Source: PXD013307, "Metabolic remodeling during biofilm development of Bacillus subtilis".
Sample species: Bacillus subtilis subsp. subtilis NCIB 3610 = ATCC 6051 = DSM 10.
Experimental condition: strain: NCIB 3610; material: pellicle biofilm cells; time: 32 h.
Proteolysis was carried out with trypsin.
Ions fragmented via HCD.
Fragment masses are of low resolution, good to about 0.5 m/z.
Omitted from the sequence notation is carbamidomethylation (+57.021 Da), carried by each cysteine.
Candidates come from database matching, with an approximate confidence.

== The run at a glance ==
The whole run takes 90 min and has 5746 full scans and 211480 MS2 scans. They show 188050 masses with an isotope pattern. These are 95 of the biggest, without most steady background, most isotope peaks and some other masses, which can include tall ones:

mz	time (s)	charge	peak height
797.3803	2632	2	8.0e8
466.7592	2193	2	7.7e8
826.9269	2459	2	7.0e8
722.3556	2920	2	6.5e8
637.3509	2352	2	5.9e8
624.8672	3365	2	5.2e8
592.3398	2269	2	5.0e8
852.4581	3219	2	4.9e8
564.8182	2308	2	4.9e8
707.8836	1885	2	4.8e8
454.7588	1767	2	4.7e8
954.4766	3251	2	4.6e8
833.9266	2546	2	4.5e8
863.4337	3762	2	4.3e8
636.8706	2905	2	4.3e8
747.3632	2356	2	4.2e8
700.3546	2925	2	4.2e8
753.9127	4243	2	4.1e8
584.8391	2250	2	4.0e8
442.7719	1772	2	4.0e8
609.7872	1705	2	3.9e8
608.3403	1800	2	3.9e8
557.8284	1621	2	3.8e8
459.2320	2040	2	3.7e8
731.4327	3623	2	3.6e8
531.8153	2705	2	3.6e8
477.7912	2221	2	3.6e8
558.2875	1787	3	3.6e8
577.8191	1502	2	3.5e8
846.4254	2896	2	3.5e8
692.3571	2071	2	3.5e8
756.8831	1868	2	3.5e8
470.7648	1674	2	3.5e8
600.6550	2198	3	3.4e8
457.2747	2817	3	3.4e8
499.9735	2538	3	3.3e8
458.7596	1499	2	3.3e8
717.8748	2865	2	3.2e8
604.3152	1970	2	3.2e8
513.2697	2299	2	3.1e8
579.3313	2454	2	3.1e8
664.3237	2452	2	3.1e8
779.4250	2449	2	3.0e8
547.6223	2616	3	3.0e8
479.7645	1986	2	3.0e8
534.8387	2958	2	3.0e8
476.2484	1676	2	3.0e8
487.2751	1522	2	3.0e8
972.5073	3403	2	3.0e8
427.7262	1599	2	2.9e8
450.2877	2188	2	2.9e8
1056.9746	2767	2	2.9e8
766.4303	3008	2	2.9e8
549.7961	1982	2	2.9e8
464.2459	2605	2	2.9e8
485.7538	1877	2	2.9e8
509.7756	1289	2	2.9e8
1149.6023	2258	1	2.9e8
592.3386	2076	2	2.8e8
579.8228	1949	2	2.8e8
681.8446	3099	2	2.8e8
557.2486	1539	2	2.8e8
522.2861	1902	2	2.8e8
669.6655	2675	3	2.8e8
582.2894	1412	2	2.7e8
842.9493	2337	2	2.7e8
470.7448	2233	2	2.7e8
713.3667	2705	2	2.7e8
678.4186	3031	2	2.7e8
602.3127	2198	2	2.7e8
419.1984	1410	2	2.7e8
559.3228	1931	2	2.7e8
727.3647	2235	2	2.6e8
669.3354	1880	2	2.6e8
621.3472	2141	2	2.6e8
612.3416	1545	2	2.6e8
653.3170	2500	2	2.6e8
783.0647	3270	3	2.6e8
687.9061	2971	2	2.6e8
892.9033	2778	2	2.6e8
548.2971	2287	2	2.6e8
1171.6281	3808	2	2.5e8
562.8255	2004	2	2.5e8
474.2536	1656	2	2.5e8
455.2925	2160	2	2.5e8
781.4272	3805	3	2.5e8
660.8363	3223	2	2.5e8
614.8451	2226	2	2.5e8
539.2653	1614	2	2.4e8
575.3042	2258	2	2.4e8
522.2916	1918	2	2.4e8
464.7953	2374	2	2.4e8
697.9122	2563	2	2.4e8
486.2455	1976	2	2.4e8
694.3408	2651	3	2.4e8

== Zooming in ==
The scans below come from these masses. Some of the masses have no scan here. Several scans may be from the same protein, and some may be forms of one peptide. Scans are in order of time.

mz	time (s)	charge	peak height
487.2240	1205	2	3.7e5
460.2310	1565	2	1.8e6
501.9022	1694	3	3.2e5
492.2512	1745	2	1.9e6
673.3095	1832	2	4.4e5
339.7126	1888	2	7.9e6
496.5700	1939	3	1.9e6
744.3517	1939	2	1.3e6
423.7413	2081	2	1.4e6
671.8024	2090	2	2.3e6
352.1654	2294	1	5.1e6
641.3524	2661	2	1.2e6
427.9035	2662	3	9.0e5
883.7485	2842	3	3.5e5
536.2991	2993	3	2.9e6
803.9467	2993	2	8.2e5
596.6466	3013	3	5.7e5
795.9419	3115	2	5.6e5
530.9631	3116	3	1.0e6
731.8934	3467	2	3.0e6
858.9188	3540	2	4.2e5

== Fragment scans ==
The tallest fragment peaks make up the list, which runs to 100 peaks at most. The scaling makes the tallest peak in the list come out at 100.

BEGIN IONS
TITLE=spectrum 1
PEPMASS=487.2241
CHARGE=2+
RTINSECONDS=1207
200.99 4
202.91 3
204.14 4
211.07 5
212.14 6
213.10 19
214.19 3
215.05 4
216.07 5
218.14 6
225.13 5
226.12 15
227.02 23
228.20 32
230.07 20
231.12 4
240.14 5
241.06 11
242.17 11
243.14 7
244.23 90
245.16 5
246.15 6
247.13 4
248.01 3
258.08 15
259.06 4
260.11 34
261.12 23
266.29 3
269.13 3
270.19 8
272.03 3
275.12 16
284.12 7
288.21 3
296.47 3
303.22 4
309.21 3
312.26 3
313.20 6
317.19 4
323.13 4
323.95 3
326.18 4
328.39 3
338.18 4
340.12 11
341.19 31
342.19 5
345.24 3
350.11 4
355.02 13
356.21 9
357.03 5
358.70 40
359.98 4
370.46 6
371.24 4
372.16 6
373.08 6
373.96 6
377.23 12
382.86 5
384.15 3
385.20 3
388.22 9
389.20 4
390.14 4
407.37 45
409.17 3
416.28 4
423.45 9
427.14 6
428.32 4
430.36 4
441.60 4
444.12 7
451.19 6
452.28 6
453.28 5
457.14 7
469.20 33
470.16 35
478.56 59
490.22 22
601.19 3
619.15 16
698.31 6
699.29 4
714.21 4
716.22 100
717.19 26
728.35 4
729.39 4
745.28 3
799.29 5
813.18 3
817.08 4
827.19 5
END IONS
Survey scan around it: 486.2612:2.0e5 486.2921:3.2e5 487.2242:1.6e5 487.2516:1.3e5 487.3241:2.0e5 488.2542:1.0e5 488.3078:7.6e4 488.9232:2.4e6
Candidates:
  CPPEISDR | 0.99
Source protein: Uncharacterized protein YyaQ (yyaQ, P37507)
Fragment ions: y3 = 377.23, y4 = 490.22, y5 = 619.15, y6 = 716.22, y6^2 = 358.70, y7^2 = 407.37, b2 = 258.08, b3 = 355.02, b7 = 799.29, y6-H2O = 698.31, a2 = 230.07, precursor-H2O^2 = 478.56, y6 M+1 = 717.19

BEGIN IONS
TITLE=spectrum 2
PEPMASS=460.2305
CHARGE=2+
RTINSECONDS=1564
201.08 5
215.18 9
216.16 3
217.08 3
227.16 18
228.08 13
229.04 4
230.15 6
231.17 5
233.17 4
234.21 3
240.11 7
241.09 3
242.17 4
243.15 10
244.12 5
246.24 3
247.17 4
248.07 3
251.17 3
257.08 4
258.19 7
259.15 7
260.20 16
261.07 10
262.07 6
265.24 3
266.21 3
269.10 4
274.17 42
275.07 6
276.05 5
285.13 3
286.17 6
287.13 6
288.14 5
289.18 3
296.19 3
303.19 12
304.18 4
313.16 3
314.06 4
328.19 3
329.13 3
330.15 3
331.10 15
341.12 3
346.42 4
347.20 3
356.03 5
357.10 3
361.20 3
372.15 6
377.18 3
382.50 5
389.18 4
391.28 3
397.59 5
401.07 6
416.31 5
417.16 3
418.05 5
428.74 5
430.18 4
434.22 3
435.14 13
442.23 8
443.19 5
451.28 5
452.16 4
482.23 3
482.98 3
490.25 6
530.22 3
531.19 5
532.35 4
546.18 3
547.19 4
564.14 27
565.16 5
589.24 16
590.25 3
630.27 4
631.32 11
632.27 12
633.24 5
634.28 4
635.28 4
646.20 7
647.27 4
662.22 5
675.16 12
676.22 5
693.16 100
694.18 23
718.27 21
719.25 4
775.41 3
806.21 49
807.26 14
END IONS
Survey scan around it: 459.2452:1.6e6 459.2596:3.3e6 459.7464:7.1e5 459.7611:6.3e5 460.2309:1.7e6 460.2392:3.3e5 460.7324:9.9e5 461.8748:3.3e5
Candidates:
  ILEEMER | 0.85
  another sequence or form | 0.15
Source protein: UPF0750 membrane protein YpjC (ypjC, P42978)
Fragment ions: y3 = 435.14, y4 = 564.14, y5 = 693.16, y6 = 806.21, b2 = 227.16, b3 = 356.03, y4-H2O = 546.18, y5-H2O = 675.16, y4 M+1 = 565.16, y5 M+1 = 694.18, y6 M+1 = 807.26

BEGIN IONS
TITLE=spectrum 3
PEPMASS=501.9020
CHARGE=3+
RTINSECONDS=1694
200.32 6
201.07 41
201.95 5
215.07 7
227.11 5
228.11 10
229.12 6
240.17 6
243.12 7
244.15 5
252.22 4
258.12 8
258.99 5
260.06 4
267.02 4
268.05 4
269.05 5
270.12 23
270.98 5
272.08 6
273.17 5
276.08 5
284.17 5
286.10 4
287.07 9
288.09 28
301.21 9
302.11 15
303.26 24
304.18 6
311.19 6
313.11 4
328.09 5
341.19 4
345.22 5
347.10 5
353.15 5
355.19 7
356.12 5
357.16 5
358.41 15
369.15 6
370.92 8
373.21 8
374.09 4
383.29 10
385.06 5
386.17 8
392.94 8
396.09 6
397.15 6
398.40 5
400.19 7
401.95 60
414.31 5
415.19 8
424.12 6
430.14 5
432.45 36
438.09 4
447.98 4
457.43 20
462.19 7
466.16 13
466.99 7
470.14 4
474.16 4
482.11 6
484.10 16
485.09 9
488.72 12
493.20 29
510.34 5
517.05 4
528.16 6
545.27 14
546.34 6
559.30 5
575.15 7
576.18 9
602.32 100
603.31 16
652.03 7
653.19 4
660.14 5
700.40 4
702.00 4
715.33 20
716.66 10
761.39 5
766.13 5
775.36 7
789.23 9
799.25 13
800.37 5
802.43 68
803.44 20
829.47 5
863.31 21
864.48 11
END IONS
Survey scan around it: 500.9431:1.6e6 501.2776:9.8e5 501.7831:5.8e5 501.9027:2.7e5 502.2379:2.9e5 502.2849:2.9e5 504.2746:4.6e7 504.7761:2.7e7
Candidates:
  NGENILPGYHM(ox)DK | 0.98
Source protein: Uncharacterized protein YyaQ (yyaQ, P37507)
Fragment ions: y7 = 863.31, y7^2 = 432.45, y8^2 = 488.72, y9^2 = 545.27, y10^2 = 602.32, y10^3 = 401.95, b3 = 301.21, b4 = 415.19, y7 M+1 = 864.48

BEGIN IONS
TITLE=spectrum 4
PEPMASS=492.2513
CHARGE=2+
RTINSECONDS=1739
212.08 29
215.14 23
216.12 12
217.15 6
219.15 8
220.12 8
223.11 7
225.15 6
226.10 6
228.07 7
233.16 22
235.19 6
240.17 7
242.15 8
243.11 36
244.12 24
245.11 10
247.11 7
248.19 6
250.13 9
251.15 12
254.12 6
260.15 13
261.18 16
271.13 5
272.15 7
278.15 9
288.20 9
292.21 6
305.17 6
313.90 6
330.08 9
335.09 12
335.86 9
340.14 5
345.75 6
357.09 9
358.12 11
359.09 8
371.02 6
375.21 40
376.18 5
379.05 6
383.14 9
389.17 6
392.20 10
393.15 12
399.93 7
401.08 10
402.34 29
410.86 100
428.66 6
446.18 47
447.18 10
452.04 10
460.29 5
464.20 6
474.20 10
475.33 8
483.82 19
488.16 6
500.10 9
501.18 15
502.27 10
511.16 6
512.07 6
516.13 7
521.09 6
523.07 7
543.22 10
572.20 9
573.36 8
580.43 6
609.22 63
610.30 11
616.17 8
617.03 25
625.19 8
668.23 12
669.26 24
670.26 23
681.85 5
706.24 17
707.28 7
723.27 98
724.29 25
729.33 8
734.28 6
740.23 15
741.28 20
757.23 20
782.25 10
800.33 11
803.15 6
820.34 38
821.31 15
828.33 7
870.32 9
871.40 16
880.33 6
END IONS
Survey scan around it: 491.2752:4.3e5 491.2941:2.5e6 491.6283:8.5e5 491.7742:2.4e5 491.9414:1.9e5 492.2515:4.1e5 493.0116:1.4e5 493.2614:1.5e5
Candidates:
  YPNYASLR | 0.99
Source protein: Uncharacterized protein YyaQ (yyaQ, P37507)
Fragment ions: y2 = 288.20, y3 = 375.21, y4 = 446.18, y6 = 723.27, y7 = 820.34, y7^2 = 410.86, b2 = 261.18, y2-NH3 = 271.13, b2-H2O = 243.11, b3-H2O = 357.09, b4-NH3 = 521.09, a2 = 233.16, b3-NH3 or y3-NH3 = 358.12, y5 or b5 = 609.22, y3 M+1 = 376.18, y4 M+1 = 447.18, y6 M+1 = 724.29, y7 M+1 = 821.31

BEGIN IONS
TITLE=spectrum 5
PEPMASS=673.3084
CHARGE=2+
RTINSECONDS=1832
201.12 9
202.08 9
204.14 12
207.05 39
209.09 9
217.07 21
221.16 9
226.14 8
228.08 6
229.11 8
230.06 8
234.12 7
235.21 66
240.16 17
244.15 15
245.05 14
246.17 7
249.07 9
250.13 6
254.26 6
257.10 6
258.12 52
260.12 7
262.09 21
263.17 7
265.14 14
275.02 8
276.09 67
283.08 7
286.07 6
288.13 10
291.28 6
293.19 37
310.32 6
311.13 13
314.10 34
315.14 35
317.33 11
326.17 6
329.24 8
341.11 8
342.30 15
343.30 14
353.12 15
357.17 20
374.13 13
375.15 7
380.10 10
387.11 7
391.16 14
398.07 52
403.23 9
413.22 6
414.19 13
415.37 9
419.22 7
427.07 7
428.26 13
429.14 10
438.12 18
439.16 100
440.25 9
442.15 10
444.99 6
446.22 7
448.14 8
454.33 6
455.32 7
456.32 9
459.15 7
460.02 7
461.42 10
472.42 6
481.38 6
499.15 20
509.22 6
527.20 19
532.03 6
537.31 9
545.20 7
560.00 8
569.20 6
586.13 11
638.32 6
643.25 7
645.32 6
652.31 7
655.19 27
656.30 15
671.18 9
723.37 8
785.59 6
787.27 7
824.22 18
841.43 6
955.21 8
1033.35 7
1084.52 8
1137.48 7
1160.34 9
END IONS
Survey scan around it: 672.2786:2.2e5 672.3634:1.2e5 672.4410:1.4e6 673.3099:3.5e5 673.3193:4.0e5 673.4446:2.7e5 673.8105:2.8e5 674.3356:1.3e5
Candidates:
  FNEMTADVYQK | 0.90
Source protein: Multidrug ABC transporter ATP-binding protein BmrC (bmrC, A0AAQ3EPW5)
Fragment ions: y2 = 275.02, y3 = 438.12, y4 = 537.31, y5 = 652.31, y6 = 723.37, y7 = 824.22, y8 = 955.21, y9 = 1084.52, b2 = 262.09, b3 = 391.16, y2-H2O = 257.10, y2-NH3 = 258.12, b2-H2O = 244.15, b3-NH3 = 374.13, a2 = 234.12

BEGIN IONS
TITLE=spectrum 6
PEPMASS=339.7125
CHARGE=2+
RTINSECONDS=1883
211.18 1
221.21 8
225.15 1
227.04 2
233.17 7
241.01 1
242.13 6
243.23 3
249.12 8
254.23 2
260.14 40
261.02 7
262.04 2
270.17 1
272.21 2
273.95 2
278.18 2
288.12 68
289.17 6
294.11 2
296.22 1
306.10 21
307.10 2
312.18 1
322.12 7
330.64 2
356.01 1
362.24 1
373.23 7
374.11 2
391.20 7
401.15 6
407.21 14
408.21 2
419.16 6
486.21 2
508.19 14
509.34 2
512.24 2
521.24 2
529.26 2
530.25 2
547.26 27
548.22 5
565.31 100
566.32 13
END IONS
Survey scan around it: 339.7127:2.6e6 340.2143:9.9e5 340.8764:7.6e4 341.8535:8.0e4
Candidates: not identified

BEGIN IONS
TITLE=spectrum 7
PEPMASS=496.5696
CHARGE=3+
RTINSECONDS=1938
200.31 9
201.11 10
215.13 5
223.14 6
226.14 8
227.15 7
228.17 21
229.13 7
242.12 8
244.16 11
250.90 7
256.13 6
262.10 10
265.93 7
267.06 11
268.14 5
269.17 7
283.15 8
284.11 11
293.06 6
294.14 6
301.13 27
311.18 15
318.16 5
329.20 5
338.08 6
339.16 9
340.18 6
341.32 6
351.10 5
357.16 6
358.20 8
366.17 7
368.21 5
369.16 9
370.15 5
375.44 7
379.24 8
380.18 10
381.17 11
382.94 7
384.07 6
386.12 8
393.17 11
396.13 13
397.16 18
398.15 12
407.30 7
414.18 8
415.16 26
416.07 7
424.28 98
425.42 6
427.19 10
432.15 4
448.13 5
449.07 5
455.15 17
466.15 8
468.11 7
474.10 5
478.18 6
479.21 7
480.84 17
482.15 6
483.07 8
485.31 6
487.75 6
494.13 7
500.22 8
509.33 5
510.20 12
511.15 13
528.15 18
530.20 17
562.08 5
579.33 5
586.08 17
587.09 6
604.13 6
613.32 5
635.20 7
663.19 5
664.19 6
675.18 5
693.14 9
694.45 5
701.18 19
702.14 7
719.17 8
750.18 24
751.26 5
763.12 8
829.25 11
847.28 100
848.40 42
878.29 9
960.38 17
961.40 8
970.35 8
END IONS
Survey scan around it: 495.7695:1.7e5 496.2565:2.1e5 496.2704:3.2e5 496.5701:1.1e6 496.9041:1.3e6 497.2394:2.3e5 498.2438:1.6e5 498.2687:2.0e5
Against scan 3, the neutral mass is about 16.00 Da lighter. Shared peaks include that scan's b3. Shifted by that mass, divided by the ion's charge: scan 3's y7 to 847.28, y7^2 to 424.28, y8^2 to 480.84.
Candidates:
  NGENILPGYHMDK | 0.99
Source protein: Uncharacterized protein YyaQ (yyaQ, P37507)
Fragment ions: y2 = 262.10, y3 = 393.17, y4 = 530.20, y5 = 693.14, y6 = 750.18, y7 = 847.28, y7^2 = 424.28, y8 = 960.38, y8^2 = 480.84, b3 = 301.13, b5 = 528.15, b5-H2O = 510.20, b5-NH3 = 511.15, a5 = 500.22, b3-H2O or y7^3 = 283.15, b4 or y7-H2O^2 = 415.16, y6 M+1 = 751.26, y7 M+1 = 848.40, y8 M+1 = 961.40

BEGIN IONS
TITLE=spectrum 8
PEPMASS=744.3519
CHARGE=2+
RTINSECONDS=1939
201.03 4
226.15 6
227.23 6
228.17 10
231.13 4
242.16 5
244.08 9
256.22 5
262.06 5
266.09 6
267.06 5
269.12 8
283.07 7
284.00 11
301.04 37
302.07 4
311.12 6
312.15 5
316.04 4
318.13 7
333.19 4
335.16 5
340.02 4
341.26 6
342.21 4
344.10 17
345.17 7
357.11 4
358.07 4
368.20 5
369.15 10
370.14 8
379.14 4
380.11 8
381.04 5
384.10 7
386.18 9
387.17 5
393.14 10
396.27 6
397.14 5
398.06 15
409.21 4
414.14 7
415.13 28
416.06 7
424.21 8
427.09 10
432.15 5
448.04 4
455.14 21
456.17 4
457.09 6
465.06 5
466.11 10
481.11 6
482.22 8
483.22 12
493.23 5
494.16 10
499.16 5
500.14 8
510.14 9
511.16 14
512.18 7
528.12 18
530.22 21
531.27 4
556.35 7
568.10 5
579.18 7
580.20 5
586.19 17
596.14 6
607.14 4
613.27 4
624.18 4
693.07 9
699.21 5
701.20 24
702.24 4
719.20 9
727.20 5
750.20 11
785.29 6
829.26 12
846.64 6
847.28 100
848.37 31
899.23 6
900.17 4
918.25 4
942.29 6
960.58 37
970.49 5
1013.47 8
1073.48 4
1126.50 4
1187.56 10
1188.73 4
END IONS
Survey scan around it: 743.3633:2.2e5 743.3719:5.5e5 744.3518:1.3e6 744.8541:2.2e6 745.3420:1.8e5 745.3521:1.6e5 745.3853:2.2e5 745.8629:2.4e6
The same neutral mass as scan 7, at another charge and at about the same time. Recurring here: that scan's b3, b5, y2, y3, y4, y6, y7 and y8.
Candidates:
  NGENILPGYHMDK | 0.99
Source protein: Uncharacterized protein YyaQ (yyaQ, P37507)
Fragment ions: y2 = 262.06, y3 = 393.14, y4 = 530.22, y6 = 750.20, y7 = 847.28, y8 = 960.58, y9 = 1073.48, y10 = 1187.56, b3 = 301.04, b4 = 415.13, b5 = 528.12, y2-H2O = 244.08, y7-H2O = 829.26, b3-H2O = 283.07, b3-NH3 = 284.00, b4-NH3 = 398.06, b5-H2O = 510.14, b5-NH3 = 511.16, b6-NH3 = 624.18, a5 = 500.14, b4 M+1 = 416.06, y4 M+1 = 531.27, y7 M+1 = 848.37, y10 M+1 = 1188.73

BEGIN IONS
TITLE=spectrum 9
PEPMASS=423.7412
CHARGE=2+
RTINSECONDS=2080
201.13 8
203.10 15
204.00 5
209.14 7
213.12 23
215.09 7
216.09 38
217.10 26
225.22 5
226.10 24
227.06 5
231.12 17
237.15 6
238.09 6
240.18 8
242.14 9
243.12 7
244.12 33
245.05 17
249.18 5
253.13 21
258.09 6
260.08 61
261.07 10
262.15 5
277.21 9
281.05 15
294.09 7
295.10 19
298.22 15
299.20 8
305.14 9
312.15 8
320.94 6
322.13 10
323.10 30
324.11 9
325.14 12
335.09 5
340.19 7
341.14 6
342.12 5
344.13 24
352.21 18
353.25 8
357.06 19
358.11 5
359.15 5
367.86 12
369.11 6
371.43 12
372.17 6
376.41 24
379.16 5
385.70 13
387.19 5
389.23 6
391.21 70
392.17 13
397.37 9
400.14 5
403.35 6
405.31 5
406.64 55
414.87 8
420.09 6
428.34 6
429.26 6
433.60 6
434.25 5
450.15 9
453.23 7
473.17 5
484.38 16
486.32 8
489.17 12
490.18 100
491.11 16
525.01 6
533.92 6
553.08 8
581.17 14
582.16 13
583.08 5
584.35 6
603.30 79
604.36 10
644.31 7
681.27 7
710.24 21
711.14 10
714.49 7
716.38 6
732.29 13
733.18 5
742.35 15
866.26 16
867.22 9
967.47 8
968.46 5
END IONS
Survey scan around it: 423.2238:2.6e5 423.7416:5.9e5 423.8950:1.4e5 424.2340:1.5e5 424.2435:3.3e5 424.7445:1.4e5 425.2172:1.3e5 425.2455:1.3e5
Candidates:
  NELVMLK | 0.98
Source protein: UPF0750 membrane protein YpjC (ypjC, P42978)
Fragment ions: y2 = 260.08, y3 = 391.21, y4 = 490.18, y5 = 603.30, y6 = 732.29, b2 = 244.12, b3 = 357.06, y2-H2O = 242.14, y4-NH3 = 473.17, b3-NH3 = 340.19, a2 = 216.09, precursor-H2O^2 = 414.87, b3 M+1 = 358.11, y3 M+1 = 392.17, y4 M+1 = 491.11, y5 M+1 = 604.36, y6 M+1 = 733.18

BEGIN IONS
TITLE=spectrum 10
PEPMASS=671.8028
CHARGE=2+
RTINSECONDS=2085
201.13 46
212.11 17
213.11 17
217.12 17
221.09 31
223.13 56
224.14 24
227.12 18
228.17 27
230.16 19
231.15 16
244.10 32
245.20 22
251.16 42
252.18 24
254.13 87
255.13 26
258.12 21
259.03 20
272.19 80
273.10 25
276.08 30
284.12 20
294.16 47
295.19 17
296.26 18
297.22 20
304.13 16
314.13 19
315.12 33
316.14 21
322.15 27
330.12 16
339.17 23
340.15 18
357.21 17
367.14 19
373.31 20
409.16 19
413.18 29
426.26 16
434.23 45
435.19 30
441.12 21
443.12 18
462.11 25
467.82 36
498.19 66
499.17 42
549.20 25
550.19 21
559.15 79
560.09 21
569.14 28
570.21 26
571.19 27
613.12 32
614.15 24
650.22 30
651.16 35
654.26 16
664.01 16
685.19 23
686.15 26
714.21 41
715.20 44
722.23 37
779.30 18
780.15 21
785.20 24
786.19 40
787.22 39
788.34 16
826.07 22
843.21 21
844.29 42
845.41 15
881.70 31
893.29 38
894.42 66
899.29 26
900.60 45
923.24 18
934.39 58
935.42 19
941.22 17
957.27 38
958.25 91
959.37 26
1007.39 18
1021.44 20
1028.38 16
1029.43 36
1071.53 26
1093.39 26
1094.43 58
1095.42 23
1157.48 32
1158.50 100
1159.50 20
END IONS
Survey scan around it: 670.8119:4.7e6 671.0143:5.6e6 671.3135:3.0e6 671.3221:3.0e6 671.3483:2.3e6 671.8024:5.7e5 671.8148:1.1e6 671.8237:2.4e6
Candidates:
  YGTSPDYPWEK | 0.90
Source protein: Uncharacterized protein YyaQ (yyaQ, P37507)
Fragment ions: y2 = 276.08, y3 = 462.11, y4 = 559.15, y5 = 722.23, y7 = 934.39, y7^2 = 467.82, y8 = 1021.44, b2 = 221.09, b3 = 322.15, b4 = 409.16, b3-H2O = 304.13, a3 = 294.16, y4 M+1 = 560.09, y7 M+1 = 935.42

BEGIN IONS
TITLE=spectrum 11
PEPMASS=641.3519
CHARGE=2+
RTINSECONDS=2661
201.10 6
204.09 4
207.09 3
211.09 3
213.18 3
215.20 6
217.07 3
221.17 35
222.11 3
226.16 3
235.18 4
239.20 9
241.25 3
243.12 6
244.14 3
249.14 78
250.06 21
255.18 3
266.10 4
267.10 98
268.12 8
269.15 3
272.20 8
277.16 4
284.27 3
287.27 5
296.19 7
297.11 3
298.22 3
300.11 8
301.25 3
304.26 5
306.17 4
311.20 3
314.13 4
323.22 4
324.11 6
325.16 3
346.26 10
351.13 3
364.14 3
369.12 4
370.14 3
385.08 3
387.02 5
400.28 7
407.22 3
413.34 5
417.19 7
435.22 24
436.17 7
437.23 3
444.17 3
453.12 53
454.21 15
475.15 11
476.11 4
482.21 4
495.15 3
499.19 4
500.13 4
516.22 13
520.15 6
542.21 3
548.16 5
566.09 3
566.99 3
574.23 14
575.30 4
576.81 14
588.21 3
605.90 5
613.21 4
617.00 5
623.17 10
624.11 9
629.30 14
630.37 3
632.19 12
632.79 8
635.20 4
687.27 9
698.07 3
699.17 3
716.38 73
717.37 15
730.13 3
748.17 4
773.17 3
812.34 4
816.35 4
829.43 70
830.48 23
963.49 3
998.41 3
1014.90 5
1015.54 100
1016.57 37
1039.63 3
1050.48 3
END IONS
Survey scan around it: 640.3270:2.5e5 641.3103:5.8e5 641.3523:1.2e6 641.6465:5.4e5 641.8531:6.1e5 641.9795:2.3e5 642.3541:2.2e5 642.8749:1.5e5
Candidates:
  EHWISIVLER | 0.99
Source protein: Uncharacterized protein YyaQ (yyaQ, P37507)
Fragment ions: y3 = 417.19, y4 = 516.22, y5 = 629.30, y6 = 716.38, y7 = 829.43, y8 = 1015.54, y9^2 = 576.81, b2 = 267.10, b3 = 453.12, b2-H2O = 249.14, b3-H2O = 435.22, b4-H2O = 548.16, b5-H2O = 635.20, a2 = 239.20, precursor-H2O^2 = 632.19, b3-H2O M+1 = 436.17, b3 M+1 = 454.21, y5 M+1 = 630.37, y6 M+1 = 717.37, y7 M+1 = 830.48, y8 M+1 = 1016.57

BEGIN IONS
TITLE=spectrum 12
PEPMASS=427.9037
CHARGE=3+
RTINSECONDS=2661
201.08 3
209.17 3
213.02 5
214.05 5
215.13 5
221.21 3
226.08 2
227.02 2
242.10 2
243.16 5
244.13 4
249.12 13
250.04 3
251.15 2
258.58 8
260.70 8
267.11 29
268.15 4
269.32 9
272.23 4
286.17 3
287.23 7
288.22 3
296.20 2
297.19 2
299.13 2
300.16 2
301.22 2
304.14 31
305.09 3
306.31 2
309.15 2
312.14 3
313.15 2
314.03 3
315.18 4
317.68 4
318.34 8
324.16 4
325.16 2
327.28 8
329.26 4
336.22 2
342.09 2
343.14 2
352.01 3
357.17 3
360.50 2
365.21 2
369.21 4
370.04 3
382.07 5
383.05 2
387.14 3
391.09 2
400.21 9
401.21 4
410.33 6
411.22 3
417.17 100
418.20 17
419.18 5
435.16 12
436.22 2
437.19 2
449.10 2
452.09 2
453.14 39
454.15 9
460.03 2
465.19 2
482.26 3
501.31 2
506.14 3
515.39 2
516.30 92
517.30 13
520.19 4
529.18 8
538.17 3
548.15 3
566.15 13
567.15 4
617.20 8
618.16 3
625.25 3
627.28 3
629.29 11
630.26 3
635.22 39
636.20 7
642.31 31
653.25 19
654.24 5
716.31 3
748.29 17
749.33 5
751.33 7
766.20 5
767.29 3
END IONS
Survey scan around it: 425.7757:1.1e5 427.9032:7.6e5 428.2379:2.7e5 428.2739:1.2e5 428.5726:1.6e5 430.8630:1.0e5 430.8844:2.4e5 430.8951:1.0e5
The same neutral mass as scan 11, at another charge and at about the same time. Shared peaks include that scan's b2, b3, y3, y4, y5 and y6.
Candidates:
  EHWISIVLER | 0.99
Source protein: Uncharacterized protein YyaQ (yyaQ, P37507)
Fragment ions: y2 = 304.14, y3 = 417.17, y4 = 516.30, y4^2 = 258.58, y5 = 629.29, y6 = 716.31, b2 = 267.11, b3 = 453.14, b4 = 566.15, b5 = 653.25, b5^2 = 327.28, y3-NH3 = 400.21, b2-H2O = 249.12, b3-H2O = 435.16, b5-H2O = 635.22, b6-H2O = 748.29, y3 M+1 = 418.20, b3-H2O M+1 = 436.22, b3 M+1 = 454.15, y4 M+1 = 517.30, b4 M+1 = 567.15, y5 M+1 = 630.26, b5-H2O M+1 = 636.20, b5 M+1 = 654.24, b6-H2O M+1 = 749.33

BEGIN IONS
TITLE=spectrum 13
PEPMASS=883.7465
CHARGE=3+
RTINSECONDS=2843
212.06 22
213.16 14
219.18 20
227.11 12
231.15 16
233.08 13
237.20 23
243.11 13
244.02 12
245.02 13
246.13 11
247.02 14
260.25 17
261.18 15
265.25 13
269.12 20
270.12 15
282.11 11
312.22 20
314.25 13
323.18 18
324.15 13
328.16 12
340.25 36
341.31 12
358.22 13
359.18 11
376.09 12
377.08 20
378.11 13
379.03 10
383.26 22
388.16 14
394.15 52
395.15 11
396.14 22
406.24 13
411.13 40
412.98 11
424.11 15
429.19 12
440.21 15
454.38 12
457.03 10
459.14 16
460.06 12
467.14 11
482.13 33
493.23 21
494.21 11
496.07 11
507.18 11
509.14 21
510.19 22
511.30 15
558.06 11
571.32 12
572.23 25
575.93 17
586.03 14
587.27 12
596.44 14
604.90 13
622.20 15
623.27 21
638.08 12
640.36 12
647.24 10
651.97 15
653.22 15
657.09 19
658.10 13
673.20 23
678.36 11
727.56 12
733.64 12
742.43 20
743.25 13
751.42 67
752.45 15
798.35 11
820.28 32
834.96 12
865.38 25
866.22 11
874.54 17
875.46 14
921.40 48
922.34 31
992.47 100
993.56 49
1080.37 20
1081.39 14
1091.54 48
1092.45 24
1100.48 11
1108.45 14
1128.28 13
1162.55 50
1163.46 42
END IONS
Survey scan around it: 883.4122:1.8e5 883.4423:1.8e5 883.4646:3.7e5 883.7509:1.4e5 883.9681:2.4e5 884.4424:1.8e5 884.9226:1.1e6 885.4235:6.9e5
Candidates: none found

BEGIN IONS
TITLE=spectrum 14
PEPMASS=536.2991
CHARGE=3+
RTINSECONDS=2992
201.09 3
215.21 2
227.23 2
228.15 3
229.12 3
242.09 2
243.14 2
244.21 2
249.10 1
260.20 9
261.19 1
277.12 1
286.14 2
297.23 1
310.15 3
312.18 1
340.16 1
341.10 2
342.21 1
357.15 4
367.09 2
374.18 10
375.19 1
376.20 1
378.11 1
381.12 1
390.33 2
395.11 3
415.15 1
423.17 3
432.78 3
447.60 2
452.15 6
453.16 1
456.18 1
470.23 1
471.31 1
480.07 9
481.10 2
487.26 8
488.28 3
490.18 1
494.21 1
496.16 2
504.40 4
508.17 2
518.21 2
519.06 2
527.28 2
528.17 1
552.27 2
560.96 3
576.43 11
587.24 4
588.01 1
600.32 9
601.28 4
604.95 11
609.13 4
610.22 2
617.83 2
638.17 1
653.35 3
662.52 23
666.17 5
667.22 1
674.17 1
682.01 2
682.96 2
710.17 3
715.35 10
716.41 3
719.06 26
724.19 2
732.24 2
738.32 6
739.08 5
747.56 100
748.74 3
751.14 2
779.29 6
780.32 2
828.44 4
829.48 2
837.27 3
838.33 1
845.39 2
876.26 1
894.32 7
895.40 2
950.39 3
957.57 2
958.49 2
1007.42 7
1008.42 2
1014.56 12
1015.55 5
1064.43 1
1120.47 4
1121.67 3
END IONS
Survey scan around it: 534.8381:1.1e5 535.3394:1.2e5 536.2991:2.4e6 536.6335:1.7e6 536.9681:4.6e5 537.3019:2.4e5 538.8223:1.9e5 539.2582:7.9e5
Candidates:
  LGLDGHGEIDILNLK | 0.99
Source protein: Uncharacterized protein YyaQ (yyaQ, P37507)
Fragment ions: y2 = 260.20, y3 = 374.18, y4 = 487.26, y4^2 = 244.21, y5 = 600.32, y6 = 715.35, y7 = 828.44, y9 = 1014.56, y10^2 = 576.43, y11^2 = 604.95, y12^2 = 662.52, y13^2 = 719.06, y14^2 = 747.56, b8 = 779.29, b8^2 = 390.33, b10 = 1007.42, b10^2 = 504.40, b11 = 1120.47, b11^2 = 560.96, y3-NH3 = 357.15, y3 M+1 = 375.19, y4 M+1 = 488.28, y5 M+1 = 601.28, y6 M+1 = 716.41, b8 M+1 = 780.32, y7 M+1 = 829.48, b10 M+1 = 1008.42, y9 M+1 = 1015.55, b11 M+1 = 1121.67

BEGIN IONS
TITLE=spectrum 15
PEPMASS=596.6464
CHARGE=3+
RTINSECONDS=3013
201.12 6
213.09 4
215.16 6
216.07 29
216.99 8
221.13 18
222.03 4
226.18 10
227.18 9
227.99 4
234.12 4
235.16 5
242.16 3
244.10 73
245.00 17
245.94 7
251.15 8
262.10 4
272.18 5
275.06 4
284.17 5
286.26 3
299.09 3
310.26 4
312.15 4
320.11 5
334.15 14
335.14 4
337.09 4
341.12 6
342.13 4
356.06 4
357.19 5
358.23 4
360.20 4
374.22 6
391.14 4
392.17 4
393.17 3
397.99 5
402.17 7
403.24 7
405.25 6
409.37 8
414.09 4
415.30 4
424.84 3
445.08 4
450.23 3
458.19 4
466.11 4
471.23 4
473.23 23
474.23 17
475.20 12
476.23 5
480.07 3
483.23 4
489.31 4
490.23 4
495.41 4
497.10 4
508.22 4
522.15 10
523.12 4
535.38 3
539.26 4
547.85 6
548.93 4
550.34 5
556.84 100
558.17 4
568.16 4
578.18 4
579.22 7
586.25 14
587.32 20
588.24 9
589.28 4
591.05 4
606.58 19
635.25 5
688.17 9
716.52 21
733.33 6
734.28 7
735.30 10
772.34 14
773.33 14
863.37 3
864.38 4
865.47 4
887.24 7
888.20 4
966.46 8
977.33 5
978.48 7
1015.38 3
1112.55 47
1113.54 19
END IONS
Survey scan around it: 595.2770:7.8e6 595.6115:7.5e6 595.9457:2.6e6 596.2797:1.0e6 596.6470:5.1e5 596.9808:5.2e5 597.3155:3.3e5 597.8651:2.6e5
Candidates:
  GWIGYVPQDHLLFSR | 0.99
Source protein: Multidrug ABC transporter ATP-binding protein BmrC (bmrC, A0AAQ3EPW5)
Fragment ions: y2 = 262.10, y3 = 409.37, y4 = 522.15, y5 = 635.25, y6 = 772.34, y9 = 1112.55, y9^2 = 556.84, y10^2 = 606.58, y11^2 = 688.17, y12^2 = 716.52, b2 = 244.10, b3 = 357.19, b4 = 414.09, y3-H2O = 391.14, a2 = 216.07, y4 M+1 = 523.12, y9 M+1 = 1113.54

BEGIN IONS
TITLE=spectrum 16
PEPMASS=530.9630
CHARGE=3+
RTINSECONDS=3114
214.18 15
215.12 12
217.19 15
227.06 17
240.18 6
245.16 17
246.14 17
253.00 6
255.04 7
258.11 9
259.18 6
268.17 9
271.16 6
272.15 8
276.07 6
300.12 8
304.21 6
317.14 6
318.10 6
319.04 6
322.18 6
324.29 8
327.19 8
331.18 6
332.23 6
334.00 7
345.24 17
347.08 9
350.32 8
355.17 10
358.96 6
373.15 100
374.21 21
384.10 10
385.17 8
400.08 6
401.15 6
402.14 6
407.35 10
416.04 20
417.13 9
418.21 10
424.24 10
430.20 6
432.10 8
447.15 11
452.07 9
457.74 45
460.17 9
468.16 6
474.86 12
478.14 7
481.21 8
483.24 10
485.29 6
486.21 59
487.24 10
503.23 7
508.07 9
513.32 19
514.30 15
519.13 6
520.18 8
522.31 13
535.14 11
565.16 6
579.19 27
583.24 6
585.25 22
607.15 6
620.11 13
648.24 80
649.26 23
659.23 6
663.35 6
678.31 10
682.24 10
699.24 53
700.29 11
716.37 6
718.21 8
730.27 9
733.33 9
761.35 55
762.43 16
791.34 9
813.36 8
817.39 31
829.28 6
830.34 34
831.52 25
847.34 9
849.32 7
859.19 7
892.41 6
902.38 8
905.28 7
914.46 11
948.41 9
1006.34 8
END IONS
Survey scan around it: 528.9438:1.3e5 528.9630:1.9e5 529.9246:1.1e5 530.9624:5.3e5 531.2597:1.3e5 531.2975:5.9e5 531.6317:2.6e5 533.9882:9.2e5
Candidates:
  KWYGLIMNVLPEK | 0.99
Source protein: Uncharacterized protein YyaQ (yyaQ, P37507)
Fragment ions: y2 = 276.07, y3 = 373.15, y4 = 486.21, y5 = 585.25, y6 = 699.24, y6^2 = 350.32, y7 = 830.34, b3 = 478.14, b4 = 535.14, b4^2 = 268.17, b5 = 648.24, b6 = 761.35, b7 = 892.41, b7^2 = 447.15, b8 = 1006.34, y4-H2O = 468.16, y7-NH3 = 813.36, b3-H2O = 460.17, y3 M+1 = 374.21, y4 M+1 = 487.24, b5 M+1 = 649.26, y6 M+1 = 700.29, b6 M+1 = 762.43

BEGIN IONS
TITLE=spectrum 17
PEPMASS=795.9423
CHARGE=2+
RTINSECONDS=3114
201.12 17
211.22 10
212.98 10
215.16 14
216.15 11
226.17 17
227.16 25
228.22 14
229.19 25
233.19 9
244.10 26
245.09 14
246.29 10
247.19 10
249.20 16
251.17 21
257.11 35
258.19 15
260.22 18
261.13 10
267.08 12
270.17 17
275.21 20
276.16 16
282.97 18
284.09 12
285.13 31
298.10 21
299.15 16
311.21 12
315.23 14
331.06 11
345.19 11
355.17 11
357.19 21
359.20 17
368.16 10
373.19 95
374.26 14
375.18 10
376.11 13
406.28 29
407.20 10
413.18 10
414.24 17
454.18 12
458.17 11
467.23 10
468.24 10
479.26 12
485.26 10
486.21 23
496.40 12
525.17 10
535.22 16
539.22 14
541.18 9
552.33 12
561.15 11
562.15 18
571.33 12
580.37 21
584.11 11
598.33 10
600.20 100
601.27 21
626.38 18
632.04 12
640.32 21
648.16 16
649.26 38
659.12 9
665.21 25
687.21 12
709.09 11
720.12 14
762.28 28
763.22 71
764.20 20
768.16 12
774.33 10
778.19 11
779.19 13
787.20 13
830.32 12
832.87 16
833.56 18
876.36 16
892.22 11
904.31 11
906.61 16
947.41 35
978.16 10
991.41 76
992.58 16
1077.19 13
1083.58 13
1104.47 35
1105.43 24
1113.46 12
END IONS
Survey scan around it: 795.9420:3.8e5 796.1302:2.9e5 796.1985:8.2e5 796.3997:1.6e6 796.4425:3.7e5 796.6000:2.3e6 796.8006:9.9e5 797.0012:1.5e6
The same neutral mass as scan 16, in a different charge state and at about the same time. Shared peaks include that scan's b4, b5, y3, y4 and y7.
Candidates:
  KWYGLIMNVLPEK | 0.99
Source protein: Uncharacterized protein YyaQ (yyaQ, P37507)
Fragment ions: y3 = 373.19, y4 = 486.21, y7 = 830.32, y10 = 1113.46, b2 = 315.23, b4 = 535.22, b5 = 648.16, b2-NH3 = 298.10, y3 M+1 = 374.26

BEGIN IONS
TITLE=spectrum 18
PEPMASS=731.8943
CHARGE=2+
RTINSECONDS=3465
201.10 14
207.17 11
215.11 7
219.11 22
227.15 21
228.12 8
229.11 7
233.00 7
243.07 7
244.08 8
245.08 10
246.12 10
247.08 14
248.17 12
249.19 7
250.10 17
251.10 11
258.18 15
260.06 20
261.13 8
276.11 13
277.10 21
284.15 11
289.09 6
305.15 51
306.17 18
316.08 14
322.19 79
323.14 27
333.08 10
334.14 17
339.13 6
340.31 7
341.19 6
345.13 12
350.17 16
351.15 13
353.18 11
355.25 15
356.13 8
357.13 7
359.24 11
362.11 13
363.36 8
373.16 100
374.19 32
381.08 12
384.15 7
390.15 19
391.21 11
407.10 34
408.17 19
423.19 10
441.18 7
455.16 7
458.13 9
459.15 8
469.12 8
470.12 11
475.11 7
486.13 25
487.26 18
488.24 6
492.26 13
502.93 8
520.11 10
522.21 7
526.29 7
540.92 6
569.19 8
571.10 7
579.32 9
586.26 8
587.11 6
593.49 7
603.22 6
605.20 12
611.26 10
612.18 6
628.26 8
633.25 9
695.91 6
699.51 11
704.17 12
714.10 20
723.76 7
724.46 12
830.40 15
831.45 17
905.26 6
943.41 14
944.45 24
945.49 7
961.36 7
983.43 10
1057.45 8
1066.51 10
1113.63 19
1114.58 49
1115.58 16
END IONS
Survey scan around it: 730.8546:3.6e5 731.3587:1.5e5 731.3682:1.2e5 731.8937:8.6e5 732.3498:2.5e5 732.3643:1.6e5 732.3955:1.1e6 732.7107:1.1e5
Against scan 16, this peptide measures about 128.09 Da lighter. Shared peaks include scan 16's y2, y3, y4, y6 and y7. Moved by the same mass: scan 16's b4 to 407.10 (b3 here), b6 to 633.25 (b5 here).
Candidates:
  WYGLIMNVLPEK | 0.99
Source protein: Uncharacterized protein YyaQ (yyaQ, P37507)
Fragment ions: y2 = 276.11, y3 = 373.16, y4 = 486.13, y6 = 699.51, y7 = 830.40, y8 = 943.41, y10 = 1113.63, b3 = 407.10, b5 = 633.25, a2 = 322.19, a4 = 492.26, b2 or y6^2 = 350.17, y3 M+1 = 374.19

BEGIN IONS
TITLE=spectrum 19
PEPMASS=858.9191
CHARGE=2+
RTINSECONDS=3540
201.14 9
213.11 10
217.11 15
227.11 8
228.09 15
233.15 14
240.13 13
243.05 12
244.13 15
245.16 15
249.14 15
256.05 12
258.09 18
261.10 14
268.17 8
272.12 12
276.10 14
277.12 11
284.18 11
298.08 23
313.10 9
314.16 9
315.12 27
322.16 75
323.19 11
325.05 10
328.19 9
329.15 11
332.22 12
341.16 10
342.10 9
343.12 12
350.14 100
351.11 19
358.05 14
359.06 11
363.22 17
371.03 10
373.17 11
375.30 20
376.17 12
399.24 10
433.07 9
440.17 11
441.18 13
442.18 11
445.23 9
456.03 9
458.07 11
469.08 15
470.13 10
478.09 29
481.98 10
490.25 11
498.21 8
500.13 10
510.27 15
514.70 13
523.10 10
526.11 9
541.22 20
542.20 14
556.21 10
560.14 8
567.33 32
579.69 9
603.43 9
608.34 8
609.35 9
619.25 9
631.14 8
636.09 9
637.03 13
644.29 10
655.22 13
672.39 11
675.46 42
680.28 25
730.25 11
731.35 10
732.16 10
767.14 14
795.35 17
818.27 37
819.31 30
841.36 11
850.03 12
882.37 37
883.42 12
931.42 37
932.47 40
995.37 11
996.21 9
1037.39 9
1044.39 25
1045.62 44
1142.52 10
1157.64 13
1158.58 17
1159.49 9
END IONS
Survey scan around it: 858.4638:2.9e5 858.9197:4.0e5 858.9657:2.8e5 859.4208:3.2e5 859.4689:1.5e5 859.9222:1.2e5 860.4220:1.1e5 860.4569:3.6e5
Candidates:
  YWQPFLSDLGFSEK | 0.99
Source protein: Uncharacterized MFS-type transporter YxaM (yxaM, P42112)
Fragment ions: y2 = 276.10, y3 = 363.22, y4 = 510.27, y5 = 567.33, y6 = 680.28, y7 = 795.35, y8 = 882.37, y10 = 1142.52, b2 = 350.14, b3 = 478.09, b8 = 1037.39, y2-H2O = 258.09, y12-H2O^2 = 675.46, b6-NH3 = 818.27, a2 = 322.16, precursor-H2O^2 = 850.03, b2 M+1 = 351.11, y8 M+1 = 883.42

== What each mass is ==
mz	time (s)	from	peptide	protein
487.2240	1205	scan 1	CPPEISDR	yyaQ
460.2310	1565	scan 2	ILEEMER	ypjC
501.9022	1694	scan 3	NGENILPGYHM(ox)DK	yyaQ
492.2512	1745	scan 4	YPNYASLR	yyaQ
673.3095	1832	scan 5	FNEMTADVYQK	bmrC
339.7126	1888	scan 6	unassigned	-
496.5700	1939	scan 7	NGENILPGYHMDK	yyaQ
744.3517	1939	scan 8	NGENILPGYHMDK	yyaQ
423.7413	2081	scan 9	NELVMLK	ypjC
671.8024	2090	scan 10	YGTSPDYPWEK	yyaQ
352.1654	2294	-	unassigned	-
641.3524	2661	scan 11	EHWISIVLER	yyaQ
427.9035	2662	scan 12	EHWISIVLER	yyaQ
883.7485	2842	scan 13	unassigned	-
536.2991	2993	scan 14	LGLDGHGEIDILNLK	yyaQ
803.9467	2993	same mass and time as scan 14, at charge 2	LGLDGHGEIDILNLK	yyaQ
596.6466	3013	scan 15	GWIGYVPQDHLLFSR	bmrC
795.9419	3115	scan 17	KWYGLIMNVLPEK	yyaQ
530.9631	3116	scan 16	KWYGLIMNVLPEK	yyaQ
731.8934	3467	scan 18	WYGLIMNVLPEK	yyaQ
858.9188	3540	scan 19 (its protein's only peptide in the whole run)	YWQPFLSDLGFSEK	yxaM (rests on one peptide)

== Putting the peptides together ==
- Scans 1, 3, 4, 7, 8, 10, 11, 12, 14, 16, 17 and 18: 8 peptides of Uncharacterized protein YyaQ (yyaQ, P37507). These scans cover residues 15-33, 39-74 and 77-99 of its 118 residues.
- Scans 2 and 9: 2 peptides of UPF0750 membrane protein YpjC (ypjC, P42978). These scans cover residues 216-222 and 248-254 of its 290 residues.
- Scans 5 and 15: 2 peptides of Multidrug ABC transporter ATP-binding protein BmrC (bmrC, A0AAQ3EPW5). These scans cover residues 224-234 and 412-426 of its 585 residues.